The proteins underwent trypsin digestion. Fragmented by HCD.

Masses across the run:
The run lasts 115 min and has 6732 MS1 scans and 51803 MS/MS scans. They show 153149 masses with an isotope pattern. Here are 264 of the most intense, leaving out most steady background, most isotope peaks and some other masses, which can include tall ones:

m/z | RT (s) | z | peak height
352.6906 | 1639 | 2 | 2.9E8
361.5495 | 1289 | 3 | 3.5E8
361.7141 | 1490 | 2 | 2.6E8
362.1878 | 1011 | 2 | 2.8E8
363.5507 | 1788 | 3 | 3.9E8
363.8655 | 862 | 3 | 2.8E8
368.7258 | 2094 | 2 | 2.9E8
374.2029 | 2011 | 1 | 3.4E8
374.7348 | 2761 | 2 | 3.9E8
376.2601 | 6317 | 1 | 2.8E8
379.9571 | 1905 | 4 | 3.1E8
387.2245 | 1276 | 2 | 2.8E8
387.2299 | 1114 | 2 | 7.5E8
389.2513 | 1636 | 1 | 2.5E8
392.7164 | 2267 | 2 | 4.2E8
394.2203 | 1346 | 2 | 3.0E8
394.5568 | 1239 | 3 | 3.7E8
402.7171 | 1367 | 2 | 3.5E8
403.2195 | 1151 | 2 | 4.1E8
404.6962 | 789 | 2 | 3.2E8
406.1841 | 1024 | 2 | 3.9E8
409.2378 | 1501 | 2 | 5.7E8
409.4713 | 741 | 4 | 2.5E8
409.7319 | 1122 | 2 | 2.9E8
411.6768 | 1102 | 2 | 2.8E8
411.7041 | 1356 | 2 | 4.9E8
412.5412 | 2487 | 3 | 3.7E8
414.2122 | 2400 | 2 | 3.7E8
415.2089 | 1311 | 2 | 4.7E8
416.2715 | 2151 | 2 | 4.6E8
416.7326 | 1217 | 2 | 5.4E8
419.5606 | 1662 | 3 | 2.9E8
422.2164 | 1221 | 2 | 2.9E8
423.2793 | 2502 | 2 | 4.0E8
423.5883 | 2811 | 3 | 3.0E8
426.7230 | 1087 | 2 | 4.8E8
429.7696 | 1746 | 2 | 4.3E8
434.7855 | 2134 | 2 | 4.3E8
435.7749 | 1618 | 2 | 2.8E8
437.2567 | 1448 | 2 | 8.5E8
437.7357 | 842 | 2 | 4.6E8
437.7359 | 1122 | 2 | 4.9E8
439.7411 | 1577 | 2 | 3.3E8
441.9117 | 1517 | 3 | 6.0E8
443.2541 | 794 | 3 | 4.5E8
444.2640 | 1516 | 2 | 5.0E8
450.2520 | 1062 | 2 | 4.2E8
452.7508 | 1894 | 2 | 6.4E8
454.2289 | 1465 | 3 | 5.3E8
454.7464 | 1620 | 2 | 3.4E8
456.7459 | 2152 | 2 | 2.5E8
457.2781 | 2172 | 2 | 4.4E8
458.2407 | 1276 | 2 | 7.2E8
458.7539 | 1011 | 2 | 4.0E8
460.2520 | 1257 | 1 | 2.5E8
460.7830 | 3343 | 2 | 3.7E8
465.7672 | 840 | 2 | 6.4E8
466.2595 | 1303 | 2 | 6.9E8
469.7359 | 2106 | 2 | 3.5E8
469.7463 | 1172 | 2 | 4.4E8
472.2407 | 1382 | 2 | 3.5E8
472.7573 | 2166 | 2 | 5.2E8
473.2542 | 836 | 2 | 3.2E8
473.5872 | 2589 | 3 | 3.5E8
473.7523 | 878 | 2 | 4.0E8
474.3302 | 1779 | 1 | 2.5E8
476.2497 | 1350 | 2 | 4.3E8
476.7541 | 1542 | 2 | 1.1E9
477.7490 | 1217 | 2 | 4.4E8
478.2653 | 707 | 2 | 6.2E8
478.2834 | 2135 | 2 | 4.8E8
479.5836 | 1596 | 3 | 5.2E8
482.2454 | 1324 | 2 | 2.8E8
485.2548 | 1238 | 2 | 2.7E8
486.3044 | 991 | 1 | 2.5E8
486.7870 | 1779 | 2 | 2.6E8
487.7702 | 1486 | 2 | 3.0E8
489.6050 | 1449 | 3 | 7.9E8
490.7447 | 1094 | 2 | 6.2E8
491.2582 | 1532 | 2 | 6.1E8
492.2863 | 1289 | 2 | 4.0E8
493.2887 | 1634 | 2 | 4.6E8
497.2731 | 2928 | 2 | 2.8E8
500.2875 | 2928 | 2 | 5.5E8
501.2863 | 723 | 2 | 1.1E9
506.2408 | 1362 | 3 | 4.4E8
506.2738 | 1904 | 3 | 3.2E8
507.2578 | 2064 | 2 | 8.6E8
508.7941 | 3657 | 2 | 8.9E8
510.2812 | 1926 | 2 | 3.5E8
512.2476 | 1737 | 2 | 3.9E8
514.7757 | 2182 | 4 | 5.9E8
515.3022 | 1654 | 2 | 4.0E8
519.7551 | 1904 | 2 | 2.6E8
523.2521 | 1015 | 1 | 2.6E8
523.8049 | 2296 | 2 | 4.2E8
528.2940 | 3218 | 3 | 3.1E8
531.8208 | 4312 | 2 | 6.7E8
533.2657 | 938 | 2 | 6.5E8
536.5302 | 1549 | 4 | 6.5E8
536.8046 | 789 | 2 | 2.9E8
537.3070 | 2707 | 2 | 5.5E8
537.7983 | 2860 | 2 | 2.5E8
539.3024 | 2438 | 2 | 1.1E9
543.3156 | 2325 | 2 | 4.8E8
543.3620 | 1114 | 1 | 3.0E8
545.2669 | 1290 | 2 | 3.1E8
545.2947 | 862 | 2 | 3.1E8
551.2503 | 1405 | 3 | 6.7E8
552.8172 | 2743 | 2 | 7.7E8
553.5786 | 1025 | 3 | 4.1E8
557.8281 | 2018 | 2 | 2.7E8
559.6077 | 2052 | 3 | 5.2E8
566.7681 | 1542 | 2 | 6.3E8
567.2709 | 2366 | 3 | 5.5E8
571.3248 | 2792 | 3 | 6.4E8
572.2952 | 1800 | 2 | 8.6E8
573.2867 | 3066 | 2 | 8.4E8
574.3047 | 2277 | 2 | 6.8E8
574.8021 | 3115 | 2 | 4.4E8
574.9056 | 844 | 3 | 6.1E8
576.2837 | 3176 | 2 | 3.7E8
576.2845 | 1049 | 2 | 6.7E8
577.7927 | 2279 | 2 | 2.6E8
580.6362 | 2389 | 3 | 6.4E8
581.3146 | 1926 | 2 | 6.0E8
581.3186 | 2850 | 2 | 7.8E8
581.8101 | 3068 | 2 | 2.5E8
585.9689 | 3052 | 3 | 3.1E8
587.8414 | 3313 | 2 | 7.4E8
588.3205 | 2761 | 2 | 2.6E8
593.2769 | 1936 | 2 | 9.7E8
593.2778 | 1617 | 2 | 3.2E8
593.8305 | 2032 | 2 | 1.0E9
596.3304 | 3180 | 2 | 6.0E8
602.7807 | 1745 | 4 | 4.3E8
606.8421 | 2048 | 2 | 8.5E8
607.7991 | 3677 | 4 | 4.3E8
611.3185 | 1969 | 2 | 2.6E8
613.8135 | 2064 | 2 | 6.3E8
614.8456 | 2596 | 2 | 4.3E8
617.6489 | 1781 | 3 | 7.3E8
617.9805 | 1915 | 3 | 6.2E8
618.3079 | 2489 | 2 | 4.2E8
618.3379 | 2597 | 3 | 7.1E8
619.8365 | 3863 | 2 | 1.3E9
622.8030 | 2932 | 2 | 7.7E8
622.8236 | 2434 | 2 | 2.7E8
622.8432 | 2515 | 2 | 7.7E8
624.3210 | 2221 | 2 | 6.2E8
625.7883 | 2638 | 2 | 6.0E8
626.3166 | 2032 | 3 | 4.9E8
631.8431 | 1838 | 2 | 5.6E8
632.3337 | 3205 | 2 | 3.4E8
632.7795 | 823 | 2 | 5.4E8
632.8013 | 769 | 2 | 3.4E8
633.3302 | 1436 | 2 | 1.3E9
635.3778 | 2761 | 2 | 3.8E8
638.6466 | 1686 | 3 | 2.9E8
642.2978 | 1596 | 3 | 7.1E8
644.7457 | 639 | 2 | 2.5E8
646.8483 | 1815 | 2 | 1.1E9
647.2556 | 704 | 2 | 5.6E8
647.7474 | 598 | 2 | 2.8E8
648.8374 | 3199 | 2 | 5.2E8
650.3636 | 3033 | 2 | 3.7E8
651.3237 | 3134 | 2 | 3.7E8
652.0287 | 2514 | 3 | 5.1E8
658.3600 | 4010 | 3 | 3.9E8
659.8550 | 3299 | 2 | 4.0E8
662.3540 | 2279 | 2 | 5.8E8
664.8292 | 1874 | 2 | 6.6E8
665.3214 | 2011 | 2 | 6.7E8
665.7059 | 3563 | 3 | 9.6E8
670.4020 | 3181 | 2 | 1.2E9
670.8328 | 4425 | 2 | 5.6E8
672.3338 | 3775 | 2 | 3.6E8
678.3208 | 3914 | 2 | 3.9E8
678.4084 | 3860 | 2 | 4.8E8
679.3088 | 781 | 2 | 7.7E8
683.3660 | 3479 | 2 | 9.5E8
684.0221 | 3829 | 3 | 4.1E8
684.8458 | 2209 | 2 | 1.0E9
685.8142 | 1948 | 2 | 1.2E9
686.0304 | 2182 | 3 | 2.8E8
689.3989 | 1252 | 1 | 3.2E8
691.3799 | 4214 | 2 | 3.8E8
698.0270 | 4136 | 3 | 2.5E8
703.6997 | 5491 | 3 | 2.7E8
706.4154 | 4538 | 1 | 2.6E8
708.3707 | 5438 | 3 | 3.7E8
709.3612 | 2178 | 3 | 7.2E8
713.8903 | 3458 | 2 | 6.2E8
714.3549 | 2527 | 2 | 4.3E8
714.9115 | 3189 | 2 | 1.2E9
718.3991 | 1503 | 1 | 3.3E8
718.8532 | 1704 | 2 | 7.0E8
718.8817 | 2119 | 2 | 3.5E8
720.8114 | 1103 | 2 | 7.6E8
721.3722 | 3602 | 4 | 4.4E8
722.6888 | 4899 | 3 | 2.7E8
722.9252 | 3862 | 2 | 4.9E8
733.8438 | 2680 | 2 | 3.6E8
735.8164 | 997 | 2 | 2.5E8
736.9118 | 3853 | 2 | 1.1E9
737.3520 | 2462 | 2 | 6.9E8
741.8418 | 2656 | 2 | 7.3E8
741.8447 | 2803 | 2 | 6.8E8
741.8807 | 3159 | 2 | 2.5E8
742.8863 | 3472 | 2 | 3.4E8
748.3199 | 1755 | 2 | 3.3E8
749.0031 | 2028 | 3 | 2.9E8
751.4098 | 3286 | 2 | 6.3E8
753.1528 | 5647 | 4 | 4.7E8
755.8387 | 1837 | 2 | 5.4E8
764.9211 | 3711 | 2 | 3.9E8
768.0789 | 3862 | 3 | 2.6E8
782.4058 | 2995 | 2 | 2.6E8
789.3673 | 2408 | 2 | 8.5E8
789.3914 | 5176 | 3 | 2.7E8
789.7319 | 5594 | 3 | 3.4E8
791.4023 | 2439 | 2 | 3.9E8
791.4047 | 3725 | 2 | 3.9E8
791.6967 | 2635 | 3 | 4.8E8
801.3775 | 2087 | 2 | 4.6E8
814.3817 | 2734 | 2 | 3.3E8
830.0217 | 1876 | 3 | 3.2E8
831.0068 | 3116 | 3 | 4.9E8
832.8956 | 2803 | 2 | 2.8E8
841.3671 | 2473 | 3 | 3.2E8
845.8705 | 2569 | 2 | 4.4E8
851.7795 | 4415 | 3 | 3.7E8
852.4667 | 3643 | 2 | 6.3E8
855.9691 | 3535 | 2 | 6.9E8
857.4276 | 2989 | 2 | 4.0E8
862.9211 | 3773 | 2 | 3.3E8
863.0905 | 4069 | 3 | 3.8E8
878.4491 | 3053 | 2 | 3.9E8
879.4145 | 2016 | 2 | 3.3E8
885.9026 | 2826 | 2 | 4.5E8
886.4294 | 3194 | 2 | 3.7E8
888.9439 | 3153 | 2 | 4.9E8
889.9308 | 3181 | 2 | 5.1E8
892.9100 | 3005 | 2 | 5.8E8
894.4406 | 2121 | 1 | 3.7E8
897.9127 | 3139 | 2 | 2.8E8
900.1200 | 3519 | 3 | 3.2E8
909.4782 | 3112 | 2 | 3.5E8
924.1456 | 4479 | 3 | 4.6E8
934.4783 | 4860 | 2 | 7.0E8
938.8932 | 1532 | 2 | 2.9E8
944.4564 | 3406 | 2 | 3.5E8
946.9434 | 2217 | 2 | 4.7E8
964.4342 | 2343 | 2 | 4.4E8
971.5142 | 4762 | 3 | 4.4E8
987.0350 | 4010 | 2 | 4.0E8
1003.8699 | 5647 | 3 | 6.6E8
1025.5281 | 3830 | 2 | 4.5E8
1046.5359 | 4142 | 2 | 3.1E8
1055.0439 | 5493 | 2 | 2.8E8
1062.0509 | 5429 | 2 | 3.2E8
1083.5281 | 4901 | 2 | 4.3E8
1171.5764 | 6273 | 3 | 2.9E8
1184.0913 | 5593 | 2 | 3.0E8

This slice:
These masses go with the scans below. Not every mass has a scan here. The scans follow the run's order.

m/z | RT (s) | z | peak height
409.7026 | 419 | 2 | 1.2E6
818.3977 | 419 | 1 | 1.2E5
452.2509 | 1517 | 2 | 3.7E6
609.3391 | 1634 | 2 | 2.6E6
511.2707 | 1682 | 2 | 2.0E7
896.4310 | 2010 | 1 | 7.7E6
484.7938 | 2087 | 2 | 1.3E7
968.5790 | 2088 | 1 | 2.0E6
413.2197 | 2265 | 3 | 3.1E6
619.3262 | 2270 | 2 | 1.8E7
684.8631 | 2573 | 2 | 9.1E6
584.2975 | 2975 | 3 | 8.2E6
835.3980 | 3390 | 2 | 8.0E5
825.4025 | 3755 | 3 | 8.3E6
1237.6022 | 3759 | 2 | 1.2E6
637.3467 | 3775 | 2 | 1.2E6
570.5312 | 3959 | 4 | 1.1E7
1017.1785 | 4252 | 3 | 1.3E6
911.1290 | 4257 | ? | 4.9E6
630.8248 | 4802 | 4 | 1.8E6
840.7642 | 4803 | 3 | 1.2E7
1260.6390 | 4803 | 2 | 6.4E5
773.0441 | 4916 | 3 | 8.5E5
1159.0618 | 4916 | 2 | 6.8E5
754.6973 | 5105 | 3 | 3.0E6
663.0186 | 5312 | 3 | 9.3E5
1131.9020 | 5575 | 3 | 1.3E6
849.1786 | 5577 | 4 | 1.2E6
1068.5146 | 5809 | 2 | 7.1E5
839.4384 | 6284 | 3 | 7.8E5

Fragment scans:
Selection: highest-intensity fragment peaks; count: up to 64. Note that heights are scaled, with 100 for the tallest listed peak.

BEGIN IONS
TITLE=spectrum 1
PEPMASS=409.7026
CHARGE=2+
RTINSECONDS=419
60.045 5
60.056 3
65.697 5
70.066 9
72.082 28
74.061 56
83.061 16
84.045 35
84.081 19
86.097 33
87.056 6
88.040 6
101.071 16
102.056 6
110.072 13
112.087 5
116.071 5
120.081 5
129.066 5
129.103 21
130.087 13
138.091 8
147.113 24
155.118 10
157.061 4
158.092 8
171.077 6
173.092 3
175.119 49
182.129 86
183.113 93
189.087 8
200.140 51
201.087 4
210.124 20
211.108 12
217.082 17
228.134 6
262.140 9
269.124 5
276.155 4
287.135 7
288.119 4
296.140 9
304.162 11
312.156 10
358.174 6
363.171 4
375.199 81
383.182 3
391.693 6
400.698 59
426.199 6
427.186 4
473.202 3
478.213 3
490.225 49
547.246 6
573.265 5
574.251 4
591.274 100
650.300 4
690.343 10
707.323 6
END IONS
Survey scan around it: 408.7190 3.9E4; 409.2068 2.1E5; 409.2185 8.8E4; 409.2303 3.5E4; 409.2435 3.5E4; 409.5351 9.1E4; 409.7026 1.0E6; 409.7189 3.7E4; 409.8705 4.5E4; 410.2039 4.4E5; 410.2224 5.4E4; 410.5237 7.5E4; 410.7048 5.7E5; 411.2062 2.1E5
Peptide call: QVTDAER
How sure: probable
Fragment matches: 72.082 = Imm-V, 74.061 = Imm-T, 84.045 = Imm-E-H2O, 88.040 = Imm-D, 101.071 = a1, 102.056 = Imm-E, 112.087 = Imm-R-NH3, 158.092 = y1-NH3, 173.092 = AE-CO internal, 175.119 = y1, 189.087 = TD-CO internal, 200.140 = a2, 201.087 = AE internal, 210.124 = b2-H2O, 211.108 = b2-NH3, 217.082 = TD internal, 228.134 = b2, 287.135 = y2-NH3, 288.119 = TDA internal, 296.140 = y5^2, 304.162 = y2, 312.156 = b3-NH3, 358.174 = y3-NH3, 375.199 = y3, 400.698 = parent-H2O^2, 426.199 = b4-H2O, 427.186 = b4-NH3, 473.202 = y4-NH3, 490.225 = y4, 573.265 = y5-H2O, 574.251 = y5-NH3, 591.274 = y5, 690.343 = y6

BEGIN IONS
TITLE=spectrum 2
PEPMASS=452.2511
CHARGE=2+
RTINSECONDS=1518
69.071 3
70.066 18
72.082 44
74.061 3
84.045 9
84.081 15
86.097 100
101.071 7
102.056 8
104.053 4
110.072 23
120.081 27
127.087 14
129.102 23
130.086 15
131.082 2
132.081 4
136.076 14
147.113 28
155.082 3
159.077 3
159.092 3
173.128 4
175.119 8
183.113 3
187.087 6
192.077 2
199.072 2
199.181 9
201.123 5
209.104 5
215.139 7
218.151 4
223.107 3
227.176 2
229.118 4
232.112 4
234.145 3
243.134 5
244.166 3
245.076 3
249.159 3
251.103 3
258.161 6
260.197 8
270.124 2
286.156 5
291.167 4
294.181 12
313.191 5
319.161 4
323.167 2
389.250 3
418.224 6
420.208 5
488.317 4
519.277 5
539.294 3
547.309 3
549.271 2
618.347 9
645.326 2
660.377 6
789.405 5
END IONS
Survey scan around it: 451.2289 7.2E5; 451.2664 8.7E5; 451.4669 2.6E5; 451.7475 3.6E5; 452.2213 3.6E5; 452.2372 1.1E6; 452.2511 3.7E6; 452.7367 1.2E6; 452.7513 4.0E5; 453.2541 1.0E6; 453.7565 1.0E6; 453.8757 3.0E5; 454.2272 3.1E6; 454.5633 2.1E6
Peptide call: LLQMPSSK
How sure: probable
Fragment matches: 70.066 = Imm-P, 84.045 = Imm-Q-NH3, 84.081 = Imm-K-NH3, 86.097 = Imm-L/I, 101.071 = Imm-Q, 104.053 = Imm-M, 129.102 = y1-H2O, 130.086 = y1-NH3, 147.113 = y1, 199.181 = a2, 227.176 = b2, 234.145 = y2, 549.271 = y5

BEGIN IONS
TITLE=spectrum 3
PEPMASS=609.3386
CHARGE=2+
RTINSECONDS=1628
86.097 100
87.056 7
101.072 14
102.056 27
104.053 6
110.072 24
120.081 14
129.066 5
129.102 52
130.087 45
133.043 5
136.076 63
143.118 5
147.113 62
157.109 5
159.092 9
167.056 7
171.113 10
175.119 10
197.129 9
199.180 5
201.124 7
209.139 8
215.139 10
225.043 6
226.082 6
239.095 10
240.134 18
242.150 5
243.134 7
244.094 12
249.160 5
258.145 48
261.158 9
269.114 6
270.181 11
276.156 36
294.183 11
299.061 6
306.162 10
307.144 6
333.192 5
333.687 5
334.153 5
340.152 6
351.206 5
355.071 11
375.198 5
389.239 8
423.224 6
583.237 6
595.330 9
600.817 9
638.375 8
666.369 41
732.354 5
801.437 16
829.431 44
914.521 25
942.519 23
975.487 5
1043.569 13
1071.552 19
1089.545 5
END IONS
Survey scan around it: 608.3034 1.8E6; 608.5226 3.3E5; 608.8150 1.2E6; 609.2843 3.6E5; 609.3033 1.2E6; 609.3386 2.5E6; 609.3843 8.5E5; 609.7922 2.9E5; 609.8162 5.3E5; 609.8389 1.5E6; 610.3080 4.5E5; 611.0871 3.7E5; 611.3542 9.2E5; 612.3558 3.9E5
Peptide call: RPNLNAYLEK
How sure: probable
Fragment matches: 86.097 = Imm-L/I, 87.056 = Imm-N, 102.056 = Imm-E, 129.102 = y1-H2O, 130.087 = y1-NH3, 136.076 = Imm-Y, 147.113 = y1, 215.139 = LE-CO internal, 243.134 = LE internal, 258.145 = y2-H2O, 276.156 = y2, 333.687 = b6^2, 389.239 = y3, 595.330 = b5, 600.817 = parent-NH3^2, 638.375 = a6, 666.369 = b6, 801.437 = a7, 829.431 = b7, 914.521 = a8, 942.519 = b8, 1043.569 = a9, 1071.552 = b9

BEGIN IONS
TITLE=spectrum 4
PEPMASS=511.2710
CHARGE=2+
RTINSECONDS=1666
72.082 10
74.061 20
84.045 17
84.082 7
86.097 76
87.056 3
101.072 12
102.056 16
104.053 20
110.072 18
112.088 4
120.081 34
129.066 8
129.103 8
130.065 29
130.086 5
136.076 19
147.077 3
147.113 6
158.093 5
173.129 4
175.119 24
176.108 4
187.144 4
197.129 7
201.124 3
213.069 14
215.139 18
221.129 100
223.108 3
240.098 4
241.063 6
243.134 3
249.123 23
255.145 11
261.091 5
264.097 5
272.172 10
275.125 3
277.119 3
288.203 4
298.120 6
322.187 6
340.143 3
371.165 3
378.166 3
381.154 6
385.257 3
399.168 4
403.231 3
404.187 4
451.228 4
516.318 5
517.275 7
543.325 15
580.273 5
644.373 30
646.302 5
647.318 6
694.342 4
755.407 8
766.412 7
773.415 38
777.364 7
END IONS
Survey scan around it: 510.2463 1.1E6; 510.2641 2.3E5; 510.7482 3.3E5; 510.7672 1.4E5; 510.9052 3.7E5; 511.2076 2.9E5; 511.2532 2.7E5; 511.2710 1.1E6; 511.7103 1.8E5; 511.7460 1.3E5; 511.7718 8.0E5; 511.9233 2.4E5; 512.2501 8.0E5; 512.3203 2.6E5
Peptide call: TFETGTLPR
How sure: secure
Fragment matches: 74.061 = a1, 84.045 = Imm-E-H2O, 86.097 = Imm-L/I, 102.056 = Imm-E, 112.088 = Imm-R-NH3, 120.081 = Imm-F, 158.093 = y1-NH3, 175.119 = y1, 187.144 = TL-CO internal, 197.129 = TL-H2O internal, 215.139 = TL internal, 221.129 = a2, 249.123 = b2, 255.145 = y2-NH3, 272.172 = y2, 277.119 = FE internal, 378.166 = b3, 385.257 = y3, 543.325 = y5, 644.373 = y6, 755.407 = y7-H2O, 773.415 = y7

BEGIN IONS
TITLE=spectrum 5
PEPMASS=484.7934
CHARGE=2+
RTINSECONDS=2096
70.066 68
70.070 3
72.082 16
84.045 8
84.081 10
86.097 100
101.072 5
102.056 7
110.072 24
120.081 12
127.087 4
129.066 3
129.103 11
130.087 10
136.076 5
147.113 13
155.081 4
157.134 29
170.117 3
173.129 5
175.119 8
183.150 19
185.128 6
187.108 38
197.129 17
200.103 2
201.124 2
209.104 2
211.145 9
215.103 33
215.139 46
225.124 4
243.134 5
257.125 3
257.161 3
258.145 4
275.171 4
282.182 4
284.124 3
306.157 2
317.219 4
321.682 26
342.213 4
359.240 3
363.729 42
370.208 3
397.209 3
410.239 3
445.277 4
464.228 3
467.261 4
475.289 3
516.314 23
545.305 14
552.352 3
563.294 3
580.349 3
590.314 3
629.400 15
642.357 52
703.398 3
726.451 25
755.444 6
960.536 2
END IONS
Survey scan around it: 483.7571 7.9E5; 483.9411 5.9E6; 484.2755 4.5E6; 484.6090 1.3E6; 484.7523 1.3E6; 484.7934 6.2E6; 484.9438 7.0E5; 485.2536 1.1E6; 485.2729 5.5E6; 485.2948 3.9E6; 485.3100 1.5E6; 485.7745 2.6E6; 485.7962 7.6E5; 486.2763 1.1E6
Peptide call: ELPLAQGIK
How sure: secure
Fragment matches: 70.066 = Imm-P, 84.045 = Imm-E-H2O, 84.081 = Imm-K-NH3, 86.097 = Imm-L/I, 101.072 = Imm-Q, 102.056 = a1, 129.103 = y1-H2O, 130.087 = y1-NH3, 147.113 = y1, 183.150 = LP-CO internal, 200.103 = AQ internal, 211.145 = LP internal, 215.139 = a2, 225.124 = b2-H2O, 243.134 = b2, 257.125 = AQG internal, 317.219 = y3, 363.729 = y7^2, 370.208 = LAQG internal, 410.239 = PLAQ internal, 445.277 = y4, 467.261 = PLAQG internal, 516.314 = y5, 580.349 = PLAQGI internal, 629.400 = y6, 726.451 = y7
Likely also present: ALPAHSAVLDSLQK/3 at m/z 483.94, with 185.128 = b2, 275.171 = y2, 282.182 = b3, 475.289 = y4, 590.314 = y5, 703.398 = y6, 960.536 = y9

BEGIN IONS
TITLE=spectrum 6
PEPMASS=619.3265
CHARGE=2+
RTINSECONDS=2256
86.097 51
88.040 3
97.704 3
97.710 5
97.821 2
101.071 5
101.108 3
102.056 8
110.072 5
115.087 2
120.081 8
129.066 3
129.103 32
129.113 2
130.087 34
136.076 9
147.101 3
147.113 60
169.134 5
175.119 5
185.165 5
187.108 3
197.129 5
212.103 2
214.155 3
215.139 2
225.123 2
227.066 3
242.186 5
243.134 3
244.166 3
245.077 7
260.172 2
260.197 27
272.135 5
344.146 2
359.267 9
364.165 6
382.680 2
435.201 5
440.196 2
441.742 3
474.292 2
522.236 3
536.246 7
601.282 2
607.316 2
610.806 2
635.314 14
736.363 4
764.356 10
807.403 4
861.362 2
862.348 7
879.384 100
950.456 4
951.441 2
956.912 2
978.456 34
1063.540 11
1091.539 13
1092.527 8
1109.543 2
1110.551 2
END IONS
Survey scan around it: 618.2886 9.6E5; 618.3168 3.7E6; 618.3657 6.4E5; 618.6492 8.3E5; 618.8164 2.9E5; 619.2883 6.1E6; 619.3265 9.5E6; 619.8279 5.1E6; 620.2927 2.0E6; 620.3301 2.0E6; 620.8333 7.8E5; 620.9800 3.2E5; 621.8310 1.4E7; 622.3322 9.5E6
Peptide call: RDYTVEDVLK
How sure: secure
Fragment matches: 86.097 = Imm-L/I, 88.040 = Imm-D, 101.108 = Imm-K, 102.056 = Imm-E, 129.103 = y1-H2O, 129.113 = a1, 130.087 = y1-NH3, 136.076 = Imm-Y, 147.113 = y1, 227.066 = ED-H2O internal, 242.186 = y2-H2O, 245.077 = ED internal, 260.197 = y2, 272.135 = b2, 344.146 = VED internal, 359.267 = y3, 382.680 = b6^2, 435.201 = b3, 440.196 = b7^2, 474.292 = y4, 536.246 = b4, 607.316 = a5, 610.806 = parent-NH3^2, 635.314 = b5, 736.363 = a6, 764.356 = b6, 879.384 = b7, 950.456 = a8, 978.456 = b8, 1063.540 = y9-H2O, 1091.539 = b9

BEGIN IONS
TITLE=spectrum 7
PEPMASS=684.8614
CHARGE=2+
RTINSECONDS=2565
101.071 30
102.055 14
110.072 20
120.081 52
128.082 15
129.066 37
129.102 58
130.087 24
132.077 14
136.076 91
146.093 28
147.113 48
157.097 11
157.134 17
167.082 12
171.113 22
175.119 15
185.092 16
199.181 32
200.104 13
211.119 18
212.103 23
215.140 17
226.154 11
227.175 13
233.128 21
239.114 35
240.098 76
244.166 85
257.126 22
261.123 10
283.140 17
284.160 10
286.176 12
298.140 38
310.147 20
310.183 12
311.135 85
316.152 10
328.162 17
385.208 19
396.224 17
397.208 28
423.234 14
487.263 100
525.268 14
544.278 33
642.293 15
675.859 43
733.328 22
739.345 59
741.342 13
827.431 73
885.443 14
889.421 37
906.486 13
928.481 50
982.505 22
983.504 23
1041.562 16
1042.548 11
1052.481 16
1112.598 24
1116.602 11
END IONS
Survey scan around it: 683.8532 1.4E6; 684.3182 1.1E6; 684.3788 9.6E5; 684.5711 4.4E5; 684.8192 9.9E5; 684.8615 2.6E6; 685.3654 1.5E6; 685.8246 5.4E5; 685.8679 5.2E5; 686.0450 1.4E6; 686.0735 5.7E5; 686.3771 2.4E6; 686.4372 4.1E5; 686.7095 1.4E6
Peptide call: QQAITPSVFSYK
How sure: secure
Fragment matches: 101.071 = a1, 120.081 = Imm-F, 129.102 = y1-H2O, 130.087 = y1-NH3, 136.076 = Imm-Y, 147.113 = y1, 157.097 = PS-CO internal, 167.082 = PS-H2O internal, 185.092 = PS internal, 200.104 = QA internal, 215.140 = IT internal, 239.114 = b2-H2O, 240.098 = b2-NH3, 257.126 = b2, 284.160 = PSV internal, 286.176 = AIT internal, 311.135 = b3-NH3, 328.162 = b3, 385.208 = TPSV internal, 397.208 = y3, 423.234 = b4-H2O, 525.268 = b5-NH3, 544.278 = y4, 675.859 = parent-H2O^2, 827.431 = y7, 928.481 = y8, 1041.562 = y9, 1112.598 = y10

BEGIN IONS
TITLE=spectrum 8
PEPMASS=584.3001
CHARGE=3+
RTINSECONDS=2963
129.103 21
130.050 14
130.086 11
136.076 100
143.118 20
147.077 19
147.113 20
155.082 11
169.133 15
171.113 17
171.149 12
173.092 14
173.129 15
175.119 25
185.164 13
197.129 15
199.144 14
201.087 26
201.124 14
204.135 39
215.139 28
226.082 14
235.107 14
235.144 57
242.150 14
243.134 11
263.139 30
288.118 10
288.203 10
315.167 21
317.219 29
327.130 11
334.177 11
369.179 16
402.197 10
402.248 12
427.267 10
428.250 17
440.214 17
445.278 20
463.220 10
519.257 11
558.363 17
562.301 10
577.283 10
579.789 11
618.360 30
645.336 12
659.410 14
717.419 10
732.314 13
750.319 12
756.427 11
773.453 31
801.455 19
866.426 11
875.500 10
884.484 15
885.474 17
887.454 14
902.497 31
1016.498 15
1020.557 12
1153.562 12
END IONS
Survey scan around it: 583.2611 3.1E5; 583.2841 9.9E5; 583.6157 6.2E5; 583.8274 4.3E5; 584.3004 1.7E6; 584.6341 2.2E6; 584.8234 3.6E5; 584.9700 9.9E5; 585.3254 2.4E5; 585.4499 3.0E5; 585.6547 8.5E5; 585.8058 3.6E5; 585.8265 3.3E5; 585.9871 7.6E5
Peptide call: VYAEADTVENTLQLGK
How sure: secure
Fragment matches: 129.103 = y1-H2O, 130.086 = y1-NH3, 136.076 = Imm-Y, 143.118 = LG-CO internal, 147.113 = y1, 171.113 = LG internal, 173.092 = AE-CO internal, 173.129 = TV-CO internal, 197.129 = TL-H2O internal, 201.087 = AE internal, 201.124 = TV internal, 204.135 = y2, 215.139 = TL internal, 235.107 = YA internal, 235.144 = a2, 242.150 = LQ internal, 263.139 = b2, 288.118 = ADT internal, 317.219 = y3, 334.177 = b3, 427.267 = y4-H2O, 428.250 = y4-NH3, 445.278 = y4, 463.220 = b4, 558.363 = y5, 659.410 = y6, 732.314 = b7-H2O, 756.427 = y7-NH3, 773.453 = y7, 884.484 = y8-H2O, 885.474 = y8-NH3, 902.497 = y8

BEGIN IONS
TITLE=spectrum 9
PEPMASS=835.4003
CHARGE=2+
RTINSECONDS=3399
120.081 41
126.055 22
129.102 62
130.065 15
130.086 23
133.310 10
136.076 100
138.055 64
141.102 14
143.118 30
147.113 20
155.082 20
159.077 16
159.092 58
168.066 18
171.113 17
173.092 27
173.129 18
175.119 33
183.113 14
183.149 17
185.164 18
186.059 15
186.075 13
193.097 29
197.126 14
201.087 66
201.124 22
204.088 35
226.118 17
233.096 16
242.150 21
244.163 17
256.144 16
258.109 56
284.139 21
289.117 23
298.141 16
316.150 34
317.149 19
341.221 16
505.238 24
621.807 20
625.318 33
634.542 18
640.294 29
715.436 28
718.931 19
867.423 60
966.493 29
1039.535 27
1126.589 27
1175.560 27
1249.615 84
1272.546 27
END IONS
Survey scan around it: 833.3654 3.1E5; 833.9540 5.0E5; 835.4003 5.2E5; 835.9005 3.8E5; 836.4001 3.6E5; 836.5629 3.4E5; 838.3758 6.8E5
Peptide call: AEGYPWVNIYNSEK
How sure: secure
Fragment matches: 129.102 = y1-H2O, 130.086 = y1-NH3, 136.076 = Imm-Y, 147.113 = y1, 159.092 = Imm-W, 173.092 = a2, 201.087 = b2, 258.109 = b3, 505.238 = NIYN internal, 625.318 = y10^2, 640.294 = y5, 867.423 = y7, 966.493 = y8, 1175.560 = b10-H2O, 1249.615 = y10

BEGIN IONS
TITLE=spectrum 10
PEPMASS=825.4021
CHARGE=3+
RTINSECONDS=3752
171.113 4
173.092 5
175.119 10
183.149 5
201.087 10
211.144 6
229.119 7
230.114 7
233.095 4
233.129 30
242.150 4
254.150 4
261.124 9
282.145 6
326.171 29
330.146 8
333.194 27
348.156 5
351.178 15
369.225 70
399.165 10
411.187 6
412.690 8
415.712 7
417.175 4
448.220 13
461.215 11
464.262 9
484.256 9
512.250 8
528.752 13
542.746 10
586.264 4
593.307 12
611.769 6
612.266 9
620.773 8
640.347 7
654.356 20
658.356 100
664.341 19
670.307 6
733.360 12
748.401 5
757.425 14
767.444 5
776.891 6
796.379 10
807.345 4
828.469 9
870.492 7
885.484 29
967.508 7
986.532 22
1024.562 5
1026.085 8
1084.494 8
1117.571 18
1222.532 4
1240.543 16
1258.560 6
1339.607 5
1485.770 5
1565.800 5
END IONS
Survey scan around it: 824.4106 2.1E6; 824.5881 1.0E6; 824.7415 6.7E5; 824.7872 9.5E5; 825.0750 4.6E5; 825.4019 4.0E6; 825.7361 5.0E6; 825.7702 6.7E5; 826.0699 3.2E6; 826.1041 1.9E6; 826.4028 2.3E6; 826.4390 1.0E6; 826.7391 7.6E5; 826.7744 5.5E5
Peptide call: NVHLEAC(cam)PYSSVMTGAVPLDWK
How sure: secure
Fragment matches: 171.113 = AV internal, 183.149 = PL-CO internal, 211.144 = PL internal, 229.119 = LD internal, 230.114 = TGA internal, 233.095 = MT internal, 233.129 = PY-CO internal, 261.124 = PY internal, 326.171 = PLD internal, 330.146 = PYS-H2O internal, 333.194 = y2, 348.156 = PYS internal, 351.178 = b3, 412.690 = b7^2, 448.220 = y3, 461.215 = b8^2, 464.262 = b4, 512.250 = PLDW internal, 542.746 = b9^2, 586.264 = b10^2, 593.307 = b5, 620.773 = b11-H2O^2, 640.347 = y5-H2O, 658.356 = y5, 664.341 = b6, 670.307 = b12-H2O^2, 757.425 = y6, 807.345 = b7-NH3, 828.469 = y7, 885.484 = y8, 986.532 = y9, 1084.494 = b9, 1117.571 = y10, 1240.543 = b11-H2O, 1258.560 = b11, 1339.607 = b12-H2O
Likely also present: EAVELPLTHGELYQQIGIDPPR/3 at m/z 825.77, with 175.119 = y1, 201.087 = b2, 369.225 = y3, 484.256 = y4, 654.356 = y6, 767.444 = y7, 1485.770 = y13

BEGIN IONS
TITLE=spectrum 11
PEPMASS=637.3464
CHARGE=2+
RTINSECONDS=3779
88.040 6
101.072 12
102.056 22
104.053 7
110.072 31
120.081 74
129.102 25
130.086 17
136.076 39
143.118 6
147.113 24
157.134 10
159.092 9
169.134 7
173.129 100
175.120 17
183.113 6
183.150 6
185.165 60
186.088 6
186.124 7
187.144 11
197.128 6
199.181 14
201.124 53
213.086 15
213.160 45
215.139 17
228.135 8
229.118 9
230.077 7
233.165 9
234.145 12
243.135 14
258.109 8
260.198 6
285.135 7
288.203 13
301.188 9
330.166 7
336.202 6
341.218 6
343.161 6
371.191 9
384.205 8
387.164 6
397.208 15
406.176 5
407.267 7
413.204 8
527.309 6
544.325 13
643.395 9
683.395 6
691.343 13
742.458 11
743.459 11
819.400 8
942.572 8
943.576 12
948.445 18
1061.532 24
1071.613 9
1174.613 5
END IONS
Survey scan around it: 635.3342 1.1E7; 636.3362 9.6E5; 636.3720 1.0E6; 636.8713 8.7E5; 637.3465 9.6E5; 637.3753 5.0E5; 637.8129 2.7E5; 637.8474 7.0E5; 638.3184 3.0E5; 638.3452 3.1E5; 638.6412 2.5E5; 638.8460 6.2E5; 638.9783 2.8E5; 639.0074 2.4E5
Peptide call: VLIEQFFYSK
How sure: secure
Fragment matches: 101.072 = Imm-Q, 102.056 = Imm-E, 120.081 = Imm-F, 129.102 = y1-H2O, 130.086 = y1-NH3, 136.076 = Imm-Y, 147.113 = y1, 185.165 = a2, 213.160 = b2, 234.145 = y2, 371.191 = IEQ internal, 397.208 = y3, 691.343 = y5, 819.400 = y6, 948.445 = y7, 1061.532 = y8, 1174.613 = y9

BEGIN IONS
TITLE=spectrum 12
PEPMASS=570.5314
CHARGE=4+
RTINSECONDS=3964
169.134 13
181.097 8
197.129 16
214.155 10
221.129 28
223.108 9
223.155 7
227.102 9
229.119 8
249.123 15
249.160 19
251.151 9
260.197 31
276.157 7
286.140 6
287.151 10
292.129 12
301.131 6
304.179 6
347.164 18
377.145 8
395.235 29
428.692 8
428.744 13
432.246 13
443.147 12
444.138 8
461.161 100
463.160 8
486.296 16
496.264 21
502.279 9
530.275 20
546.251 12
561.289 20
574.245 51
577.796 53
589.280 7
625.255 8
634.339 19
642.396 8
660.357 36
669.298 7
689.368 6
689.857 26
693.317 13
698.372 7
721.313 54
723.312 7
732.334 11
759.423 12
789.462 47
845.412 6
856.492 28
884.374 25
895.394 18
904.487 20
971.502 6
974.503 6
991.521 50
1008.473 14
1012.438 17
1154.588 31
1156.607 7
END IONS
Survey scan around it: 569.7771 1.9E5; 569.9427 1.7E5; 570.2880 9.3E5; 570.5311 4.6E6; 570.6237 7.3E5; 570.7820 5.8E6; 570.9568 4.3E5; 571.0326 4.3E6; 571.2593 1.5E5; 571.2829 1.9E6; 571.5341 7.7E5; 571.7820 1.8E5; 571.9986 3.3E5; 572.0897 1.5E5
Peptide call: C(cam)YHIFYQIYSDFRPELK
How sure: secure
Fragment matches: 223.155 = HI-CO internal, 227.102 = PE internal, 251.151 = HI internal, 260.197 = y2, 292.129 = YQ internal, 301.131 = YH internal, 304.179 = FR internal, 395.235 = y6^2, 443.147 = b3-H2O, 461.161 = b3, 486.296 = y4, 496.264 = y8^2, 530.275 = FRPE internal, 546.251 = a4, 574.245 = b4, 577.796 = y9^2, 634.339 = y10^2, 642.396 = y5, 689.368 = y11-H2O^2, 689.857 = y11-NH3^2, 693.317 = a5, 698.372 = y11^2, 721.313 = b5, 789.462 = y6, 884.374 = b6, 904.487 = y7, 974.503 = y8-NH3, 991.521 = y8, 1012.438 = b7, 1154.588 = y9
Likely also present: TFFDNIDPVVEGVEK/3 at m/z 570.29, with 249.123 = b2, 276.157 = y2, 432.246 = y4, 561.289 = y5, 660.357 = y6, 759.423 = y7, 971.502 = y9

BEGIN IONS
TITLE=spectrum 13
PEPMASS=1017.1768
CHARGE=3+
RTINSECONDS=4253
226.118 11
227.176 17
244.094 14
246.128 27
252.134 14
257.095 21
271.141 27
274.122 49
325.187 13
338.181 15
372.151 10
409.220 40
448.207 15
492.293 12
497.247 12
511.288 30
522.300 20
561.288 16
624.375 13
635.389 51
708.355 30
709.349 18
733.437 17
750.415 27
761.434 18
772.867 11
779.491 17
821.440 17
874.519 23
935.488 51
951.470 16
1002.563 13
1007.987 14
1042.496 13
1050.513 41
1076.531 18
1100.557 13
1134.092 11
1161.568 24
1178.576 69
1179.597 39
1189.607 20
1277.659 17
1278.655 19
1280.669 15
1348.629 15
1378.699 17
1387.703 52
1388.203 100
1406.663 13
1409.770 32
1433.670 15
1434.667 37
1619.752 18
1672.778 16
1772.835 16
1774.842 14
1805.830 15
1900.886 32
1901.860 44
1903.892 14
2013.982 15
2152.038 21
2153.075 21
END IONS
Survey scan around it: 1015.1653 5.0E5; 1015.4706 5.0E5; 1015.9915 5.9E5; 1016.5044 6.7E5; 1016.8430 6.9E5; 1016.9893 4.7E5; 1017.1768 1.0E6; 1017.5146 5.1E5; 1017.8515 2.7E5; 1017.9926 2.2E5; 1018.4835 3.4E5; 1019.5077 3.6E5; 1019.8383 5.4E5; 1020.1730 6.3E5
Peptide call: LC(cam)PTAAGIIHLGATSC(cam)FVQDNADLIAYR via the M+2 peak
How sure: secure
Fragment matches: 246.128 = a2, 274.122 = b2, 338.181 = y2, 409.220 = y3, 511.288 = PTAAGI internal, 522.300 = y4, 635.389 = y5, 750.415 = y6, 821.440 = y7, 935.488 = y8, 1050.513 = y9, 1161.568 = y10-NH3, 1178.576 = y10, 1277.659 = y11, 1278.655 = y11+i, 1378.699 = y26-H2O^2, 1387.703 = y26^2, 1388.203 = y26^2+i, 1772.835 = y15, 1900.886 = y17, 2013.982 = y18

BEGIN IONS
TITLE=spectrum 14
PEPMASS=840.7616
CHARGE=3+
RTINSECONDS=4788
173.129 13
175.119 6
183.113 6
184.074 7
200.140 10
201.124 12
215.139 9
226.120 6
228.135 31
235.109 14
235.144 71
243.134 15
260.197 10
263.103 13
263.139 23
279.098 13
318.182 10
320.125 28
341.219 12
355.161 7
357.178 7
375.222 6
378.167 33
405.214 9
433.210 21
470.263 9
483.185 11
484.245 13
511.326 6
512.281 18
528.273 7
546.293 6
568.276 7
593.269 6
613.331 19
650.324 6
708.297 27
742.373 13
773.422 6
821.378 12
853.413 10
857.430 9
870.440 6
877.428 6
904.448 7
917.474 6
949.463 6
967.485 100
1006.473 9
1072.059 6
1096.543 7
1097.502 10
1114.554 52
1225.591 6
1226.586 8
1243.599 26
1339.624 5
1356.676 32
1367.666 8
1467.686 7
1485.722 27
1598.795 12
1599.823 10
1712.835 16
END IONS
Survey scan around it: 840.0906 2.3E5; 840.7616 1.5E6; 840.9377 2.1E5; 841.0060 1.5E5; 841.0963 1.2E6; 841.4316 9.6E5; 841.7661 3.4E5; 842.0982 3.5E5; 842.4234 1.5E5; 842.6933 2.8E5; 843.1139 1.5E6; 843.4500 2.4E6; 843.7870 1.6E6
Peptide call: VYDFGILNLELEFPQETHDLK
How sure: secure
Fragment matches: 200.140 = LN-CO internal, 215.139 = LE-CO internal, 226.120 = PQ internal, 228.135 = LN internal, 235.109 = DF-CO internal, 235.144 = a2, 243.134 = LE internal, 260.197 = y2, 263.103 = DF internal, 263.139 = b2, 279.098 = YD internal, 318.182 = FGI internal, 320.125 = DFG internal, 341.219 = ILN internal, 355.161 = PQE internal, 357.178 = NLE internal, 375.222 = y3, 378.167 = b3, 433.210 = DFGI internal, 470.263 = LNLE internal, 483.185 = YDFG internal, 484.245 = y8^2, 512.281 = y4, 593.269 = PQETH internal, 613.331 = y5, 708.297 = PQETHD internal, 742.373 = y6, 853.413 = y7-NH3, 870.440 = y7, 904.448 = b8-H2O, 949.463 = y8-H2O, 967.485 = y8, 1072.059 = y18^2, 1096.543 = y9-H2O, 1114.554 = y9, 1225.591 = y10-H2O, 1226.586 = y10-NH3, 1243.599 = y10, 1356.676 = y11, 1485.722 = y12, 1598.795 = y13, 1712.835 = y14

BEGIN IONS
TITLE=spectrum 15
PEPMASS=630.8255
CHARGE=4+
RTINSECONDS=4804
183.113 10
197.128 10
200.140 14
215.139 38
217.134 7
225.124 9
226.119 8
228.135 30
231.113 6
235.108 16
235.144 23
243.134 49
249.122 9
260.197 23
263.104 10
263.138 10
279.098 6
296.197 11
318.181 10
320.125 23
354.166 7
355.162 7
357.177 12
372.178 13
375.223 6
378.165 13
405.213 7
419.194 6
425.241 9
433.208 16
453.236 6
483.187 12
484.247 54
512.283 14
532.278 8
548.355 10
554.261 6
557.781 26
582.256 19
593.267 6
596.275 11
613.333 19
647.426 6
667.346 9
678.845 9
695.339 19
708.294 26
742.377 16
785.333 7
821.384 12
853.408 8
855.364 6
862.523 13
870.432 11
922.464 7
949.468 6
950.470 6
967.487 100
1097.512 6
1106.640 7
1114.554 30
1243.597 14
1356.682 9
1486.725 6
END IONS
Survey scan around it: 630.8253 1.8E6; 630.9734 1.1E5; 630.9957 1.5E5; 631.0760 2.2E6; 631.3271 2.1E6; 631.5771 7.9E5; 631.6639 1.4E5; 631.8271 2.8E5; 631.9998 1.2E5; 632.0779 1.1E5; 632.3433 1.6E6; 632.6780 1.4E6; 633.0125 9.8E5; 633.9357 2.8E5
Same neutral mass as scan 14, in a different charge state and at about the same time. The peaks in common include that scan's y5, y6, y7, y8, y8^2, y9, y10 and y11.
Peptide call: VYDFGILNLELEFPQETHDLK
How sure: secure
Fragment matches: 200.140 = LN-CO internal, 215.139 = LE-CO internal, 225.124 = LE-H2O internal, 226.119 = PQ internal, 228.135 = LN internal, 235.108 = DF-CO internal, 235.144 = a2, 243.134 = LE internal, 260.197 = y2, 263.104 = DF internal, 263.138 = b2, 279.098 = YD internal, 318.181 = FGI internal, 320.125 = DFG internal, 354.166 = ELE-H2O internal, 355.162 = PQE internal, 357.177 = NLE internal, 372.178 = ELE internal, 375.223 = y3, 378.165 = b3, 433.208 = DFGI internal, 483.187 = YDFG internal, 484.247 = y8^2, 512.283 = y4, 554.261 = a5, 557.781 = y9^2, 582.256 = b5, 593.267 = PQETH internal, 613.333 = y5, 667.346 = a6, 678.845 = y11^2, 695.339 = b6, 708.294 = PQETHD internal, 742.377 = y6, 853.408 = y7-NH3, 870.432 = y7, 922.464 = b8, 949.468 = y8-H2O, 950.470 = y8-H2O+i, 967.487 = y8, 1114.554 = y9, 1243.597 = y10, 1356.682 = y11

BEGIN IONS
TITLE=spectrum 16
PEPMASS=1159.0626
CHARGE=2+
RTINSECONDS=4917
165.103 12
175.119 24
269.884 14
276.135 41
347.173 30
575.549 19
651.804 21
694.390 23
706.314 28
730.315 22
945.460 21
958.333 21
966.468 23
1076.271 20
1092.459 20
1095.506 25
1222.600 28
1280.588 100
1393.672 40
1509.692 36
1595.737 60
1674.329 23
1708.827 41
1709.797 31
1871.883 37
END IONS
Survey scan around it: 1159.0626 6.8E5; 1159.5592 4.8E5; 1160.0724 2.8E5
Peptide call: VAFQYLSDIGQEFLNENSSR
How sure: probable
Fragment matches: 175.119 = y1, 276.135 = FQ internal, 347.173 = AFQ internal, 706.314 = y6, 966.468 = y8, 1095.506 = y9, 1222.600 = b11, 1280.588 = y11, 1393.672 = y12, 1595.737 = y14, 1708.827 = y15, 1871.883 = y16

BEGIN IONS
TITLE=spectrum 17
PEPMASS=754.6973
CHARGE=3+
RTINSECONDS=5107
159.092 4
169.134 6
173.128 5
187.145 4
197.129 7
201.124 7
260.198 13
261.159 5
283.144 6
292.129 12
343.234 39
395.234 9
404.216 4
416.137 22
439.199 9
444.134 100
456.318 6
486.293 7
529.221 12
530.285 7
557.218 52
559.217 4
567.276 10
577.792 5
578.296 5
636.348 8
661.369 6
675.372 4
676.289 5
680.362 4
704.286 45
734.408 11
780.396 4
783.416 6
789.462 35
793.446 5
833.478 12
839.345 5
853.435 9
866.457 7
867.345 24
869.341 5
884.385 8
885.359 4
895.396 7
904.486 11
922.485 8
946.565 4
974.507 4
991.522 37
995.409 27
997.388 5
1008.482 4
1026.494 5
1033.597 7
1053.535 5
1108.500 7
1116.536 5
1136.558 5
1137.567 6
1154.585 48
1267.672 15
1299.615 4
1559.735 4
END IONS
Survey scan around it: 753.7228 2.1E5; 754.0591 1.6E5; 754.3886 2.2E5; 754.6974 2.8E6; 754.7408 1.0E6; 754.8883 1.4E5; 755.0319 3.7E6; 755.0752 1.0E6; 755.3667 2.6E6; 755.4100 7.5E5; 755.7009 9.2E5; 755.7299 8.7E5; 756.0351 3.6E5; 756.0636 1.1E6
Compared with scan 12, this peptide measures about 17.03 Da lighter. The peaks in common include scan 12's y2, y4, y6, y6^2, y7, y8, y9 and y9^2. Moved by the same mass: that scan's b3 to 444.134, b4 to 557.218, b5 to 704.286, b6 to 867.345, b7 to 995.409.
Peptide call: C(pyrocam)YHIFYQIYSDFRPELK
How sure: favoured
Fragment matches: 260.198 = y2, 261.159 = IF internal, 292.129 = YQ internal, 395.234 = y6^2, 416.137 = a3, 439.199 = FYQ internal, 444.134 = b3, 486.293 = y4, 529.221 = a4, 557.218 = b4, 577.792 = y9^2, 578.296 = y9^2+i, 676.289 = a5, 704.286 = b5, 789.462 = y6, 853.435 = y13^2, 867.345 = b6, 904.486 = y7, 991.522 = y8, 995.409 = b7, 1108.500 = b8, 1137.567 = y9-NH3, 1154.585 = y9, 1267.672 = y10

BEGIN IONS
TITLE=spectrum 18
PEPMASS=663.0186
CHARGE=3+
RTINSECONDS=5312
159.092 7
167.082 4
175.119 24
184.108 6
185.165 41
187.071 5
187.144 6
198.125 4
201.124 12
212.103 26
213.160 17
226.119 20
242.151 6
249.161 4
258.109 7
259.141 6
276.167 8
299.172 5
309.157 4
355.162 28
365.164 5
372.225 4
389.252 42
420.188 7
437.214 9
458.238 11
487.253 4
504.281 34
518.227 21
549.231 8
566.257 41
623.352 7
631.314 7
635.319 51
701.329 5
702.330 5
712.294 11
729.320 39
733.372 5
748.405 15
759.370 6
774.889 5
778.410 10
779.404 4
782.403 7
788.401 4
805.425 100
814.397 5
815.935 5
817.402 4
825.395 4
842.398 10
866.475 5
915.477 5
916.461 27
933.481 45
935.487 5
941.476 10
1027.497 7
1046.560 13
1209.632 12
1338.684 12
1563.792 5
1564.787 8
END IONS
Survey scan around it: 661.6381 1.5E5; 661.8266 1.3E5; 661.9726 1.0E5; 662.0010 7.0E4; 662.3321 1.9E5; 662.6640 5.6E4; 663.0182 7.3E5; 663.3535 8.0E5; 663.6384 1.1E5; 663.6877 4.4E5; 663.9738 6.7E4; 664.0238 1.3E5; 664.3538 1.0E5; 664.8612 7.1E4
Peptide call: VIPNPQEYIQGLMDLTR
How sure: secure
Fragment matches: 175.119 = y1, 184.108 = PN-CO internal, 185.165 = a2, 198.125 = PQ-CO internal, 212.103 = PN internal, 213.160 = b2, 226.119 = PQ internal, 242.151 = IQ internal, 258.109 = QE internal, 259.141 = y2-NH3, 276.167 = y2, 299.172 = IQG internal, 309.157 = y5-H2O^2, 355.162 = PQE internal, 372.225 = y3-NH3, 389.252 = y3, 437.214 = PNPQ internal, 458.238 = y8-H2O^2, 487.253 = y4-NH3, 504.281 = y4, 518.227 = PQEY internal, 566.257 = PNPQE internal, 631.314 = PQEYI internal, 635.319 = y5, 729.320 = PNPQEY internal, 748.405 = y6, 759.370 = PQEYIQ internal, 778.410 = b7, 782.403 = y13^2, 788.401 = y7-NH3, 805.425 = y7, 915.477 = y8-H2O, 916.461 = y8-NH3, 933.481 = y8, 935.487 = y16-H2O^2, 941.476 = b8, 1046.560 = y9, 1209.632 = y10, 1338.684 = y11, 1563.792 = y13, 1564.787 = y13+i

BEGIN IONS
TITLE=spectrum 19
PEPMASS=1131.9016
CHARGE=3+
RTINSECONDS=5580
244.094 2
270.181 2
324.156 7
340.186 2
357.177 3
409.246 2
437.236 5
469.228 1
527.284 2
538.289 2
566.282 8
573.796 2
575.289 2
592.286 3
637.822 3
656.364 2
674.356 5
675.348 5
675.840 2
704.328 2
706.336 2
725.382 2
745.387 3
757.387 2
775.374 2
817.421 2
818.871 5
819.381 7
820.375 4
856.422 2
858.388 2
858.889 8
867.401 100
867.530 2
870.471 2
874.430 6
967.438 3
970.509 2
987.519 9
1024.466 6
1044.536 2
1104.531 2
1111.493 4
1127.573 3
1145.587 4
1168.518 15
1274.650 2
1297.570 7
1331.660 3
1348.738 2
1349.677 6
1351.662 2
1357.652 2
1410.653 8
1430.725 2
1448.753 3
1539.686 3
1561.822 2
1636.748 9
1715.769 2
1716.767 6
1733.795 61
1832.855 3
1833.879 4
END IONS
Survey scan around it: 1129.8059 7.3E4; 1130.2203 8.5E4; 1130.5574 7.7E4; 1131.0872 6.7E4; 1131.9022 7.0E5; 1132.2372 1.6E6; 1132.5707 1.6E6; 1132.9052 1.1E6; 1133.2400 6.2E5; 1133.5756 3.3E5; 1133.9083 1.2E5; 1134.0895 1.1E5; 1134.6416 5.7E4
Peptide call: AVLDQFAELGTFGVLVPPELEGSGFNNSQMAR
How sure: secure
Fragment matches: 244.094 = DQ internal, 270.181 = GVL internal, 324.156 = PPE internal, 340.186 = PEL internal, 357.177 = LDQ internal, 469.228 = PELE internal, 527.284 = b5, 566.282 = PPELE internal, 592.286 = y5, 674.356 = b6, 706.336 = y6, 745.387 = b7, 818.871 = y15^2, 820.375 = y7, 856.422 = b8-H2O, 858.388 = y16-H2O^2, 858.889 = y16-NH3^2, 867.401 = y16^2, 874.430 = b8, 967.438 = y8, 987.519 = b9, 1024.466 = y9, 1044.536 = b10, 1111.493 = y10, 1127.573 = b11-H2O, 1145.587 = b11, 1168.518 = y11, 1274.650 = b12-H2O, 1297.570 = y12, 1331.660 = b13-H2O, 1349.677 = b13, 1351.662 = y26-H2O^2, 1410.653 = y13, 1430.725 = b14-H2O, 1448.753 = b14, 1539.686 = y14, 1561.822 = b15, 1636.748 = y15, 1715.769 = y16-H2O, 1716.767 = y16-NH3, 1733.795 = y16, 1832.855 = y17

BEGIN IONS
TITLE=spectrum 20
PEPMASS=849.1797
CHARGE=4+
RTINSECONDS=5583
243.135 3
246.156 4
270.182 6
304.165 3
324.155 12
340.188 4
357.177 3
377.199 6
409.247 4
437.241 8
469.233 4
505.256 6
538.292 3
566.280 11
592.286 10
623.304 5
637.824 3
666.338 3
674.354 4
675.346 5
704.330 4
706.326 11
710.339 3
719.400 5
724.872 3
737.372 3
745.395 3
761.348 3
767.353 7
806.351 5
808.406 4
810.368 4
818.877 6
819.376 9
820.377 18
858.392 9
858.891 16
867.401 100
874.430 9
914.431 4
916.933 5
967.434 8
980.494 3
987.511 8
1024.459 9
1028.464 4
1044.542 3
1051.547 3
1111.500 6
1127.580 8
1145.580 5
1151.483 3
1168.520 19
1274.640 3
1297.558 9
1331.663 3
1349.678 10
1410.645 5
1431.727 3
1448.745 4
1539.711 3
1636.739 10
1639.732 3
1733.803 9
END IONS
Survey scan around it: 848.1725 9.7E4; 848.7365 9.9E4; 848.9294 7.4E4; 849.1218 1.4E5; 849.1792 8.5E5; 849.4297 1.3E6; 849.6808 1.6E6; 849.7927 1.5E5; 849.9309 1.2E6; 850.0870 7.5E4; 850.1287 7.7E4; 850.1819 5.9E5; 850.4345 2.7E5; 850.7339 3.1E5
The same neutral mass as scan 19, at another charge and at about the same time. The peaks in common include that scan's y11, y12, y13, y14, y15, y15^2, y16 and y16^2.
Peptide call: AVLDQFAELGTFGVLVPPELEGSGFNNSQMAR
How sure: secure
Fragment matches: 243.135 = EL internal, 246.156 = y2, 270.182 = GVL internal, 304.165 = FGV internal, 324.155 = PPE internal, 340.188 = PEL internal, 357.177 = LDQ internal, 377.199 = y3, 437.241 = PPEL internal, 469.233 = PELE internal, 505.256 = y4, 566.280 = PPELE internal, 592.286 = y5, 623.304 = PPELEG internal, 674.354 = b6, 706.326 = y6, 745.395 = b7, 761.348 = y14-H2O^2, 810.368 = y15-NH3^2, 818.877 = y15^2, 819.376 = y15^2+i, 820.377 = y7, 858.392 = y16-H2O^2, 858.891 = y16-NH3^2, 867.401 = y16^2, 874.430 = b8, 916.933 = y17^2, 967.434 = y8, 987.511 = b9, 1024.459 = y9, 1044.542 = b10, 1111.500 = y10, 1127.580 = b11-H2O, 1145.580 = b11, 1151.483 = y11-NH3, 1168.520 = y11, 1274.640 = b12-H2O, 1297.558 = y12, 1331.663 = b13-H2O, 1349.678 = b13, 1410.645 = y13, 1431.727 = b14-NH3, 1448.745 = b14, 1539.711 = y14, 1636.739 = y15, 1733.803 = y16

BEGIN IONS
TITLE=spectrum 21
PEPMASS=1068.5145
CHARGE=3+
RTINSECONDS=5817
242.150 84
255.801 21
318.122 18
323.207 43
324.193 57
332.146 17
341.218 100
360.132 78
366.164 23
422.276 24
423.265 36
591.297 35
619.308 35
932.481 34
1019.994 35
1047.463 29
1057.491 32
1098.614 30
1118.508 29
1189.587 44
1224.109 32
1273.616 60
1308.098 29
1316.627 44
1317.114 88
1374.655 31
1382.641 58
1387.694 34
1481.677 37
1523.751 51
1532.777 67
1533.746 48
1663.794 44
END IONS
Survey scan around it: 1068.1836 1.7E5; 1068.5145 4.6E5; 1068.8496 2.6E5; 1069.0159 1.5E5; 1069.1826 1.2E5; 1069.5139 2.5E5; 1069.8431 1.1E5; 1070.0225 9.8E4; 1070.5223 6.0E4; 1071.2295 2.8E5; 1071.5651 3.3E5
Peptide call: none found

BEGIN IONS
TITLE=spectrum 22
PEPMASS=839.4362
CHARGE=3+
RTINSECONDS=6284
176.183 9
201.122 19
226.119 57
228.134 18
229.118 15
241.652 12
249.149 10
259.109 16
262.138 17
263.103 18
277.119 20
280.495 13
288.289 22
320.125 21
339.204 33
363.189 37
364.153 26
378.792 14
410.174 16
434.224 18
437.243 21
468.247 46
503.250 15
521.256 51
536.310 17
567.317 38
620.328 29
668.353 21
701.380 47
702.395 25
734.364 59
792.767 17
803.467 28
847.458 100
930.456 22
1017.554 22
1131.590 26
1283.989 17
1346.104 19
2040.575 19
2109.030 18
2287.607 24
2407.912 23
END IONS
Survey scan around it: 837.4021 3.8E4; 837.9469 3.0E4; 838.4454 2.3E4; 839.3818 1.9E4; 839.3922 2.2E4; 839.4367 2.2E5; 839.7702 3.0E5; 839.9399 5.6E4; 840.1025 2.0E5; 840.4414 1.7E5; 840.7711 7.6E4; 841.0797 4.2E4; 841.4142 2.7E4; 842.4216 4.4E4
Peptide call: GVPQIEVTFDIDANGILNVSATDK
How sure: probable
Fragment matches: 262.138 = y2, 339.204 = PQI internal, 363.189 = y3, 364.153 = TFD internal, 434.224 = y4, 468.247 = PQIE internal, 503.250 = y5-H2O, 521.256 = y5, 567.317 = PQIEV internal, 620.328 = y6, 734.364 = y7, 847.458 = y8, 1017.554 = y10, 1131.590 = y11

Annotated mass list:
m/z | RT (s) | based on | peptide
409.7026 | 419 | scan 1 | QVTDAER
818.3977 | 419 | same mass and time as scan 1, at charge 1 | QVTDAER
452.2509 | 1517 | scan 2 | LLQMPSSK
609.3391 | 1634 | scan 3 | RPNLNAYLEK
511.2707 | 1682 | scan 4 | TFETGTLPR
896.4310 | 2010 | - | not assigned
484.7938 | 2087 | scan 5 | ELPLAQGIK
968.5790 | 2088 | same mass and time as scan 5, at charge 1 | ELPLAQGIK
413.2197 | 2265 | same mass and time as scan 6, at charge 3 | RDYTVEDVLK
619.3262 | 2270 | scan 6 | RDYTVEDVLK
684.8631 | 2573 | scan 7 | QQAITPSVFSYK
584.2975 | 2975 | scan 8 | VYAEADTVENTLQLGK
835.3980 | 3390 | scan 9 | AEGYPWVNIYNSEK
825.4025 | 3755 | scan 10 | NVHLEAC(cam)PYSSVMTGAVPLDWK
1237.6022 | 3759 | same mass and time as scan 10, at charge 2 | NVHLEAC(cam)PYSSVMTGAVPLDWK
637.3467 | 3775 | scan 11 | VLIEQFFYSK
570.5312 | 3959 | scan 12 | C(cam)YHIFYQIYSDFRPELK
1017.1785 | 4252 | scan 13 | LC(cam)PTAAGIIHLGATSC(cam)FVQDNADLIAYR via the M+2 peak
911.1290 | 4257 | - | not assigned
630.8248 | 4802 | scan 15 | VYDFGILNLELEFPQETHDLK
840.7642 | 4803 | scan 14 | VYDFGILNLELEFPQETHDLK
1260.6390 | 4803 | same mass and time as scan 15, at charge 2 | VYDFGILNLELEFPQETHDLK
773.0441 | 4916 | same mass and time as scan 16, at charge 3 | VAFQYLSDIGQEFLNENSSR
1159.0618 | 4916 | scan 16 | VAFQYLSDIGQEFLNENSSR
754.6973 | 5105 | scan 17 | C(pyrocam)YHIFYQIYSDFRPELK (uncertain)
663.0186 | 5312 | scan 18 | VIPNPQEYIQGLMDLTR
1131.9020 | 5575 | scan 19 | AVLDQFAELGTFGVLVPPELEGSGFNNSQMAR
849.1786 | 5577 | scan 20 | AVLDQFAELGTFGVLVPPELEGSGFNNSQMAR
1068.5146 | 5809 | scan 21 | not assigned
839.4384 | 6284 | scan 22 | GVPQIEVTFDIDANGILNVSATDK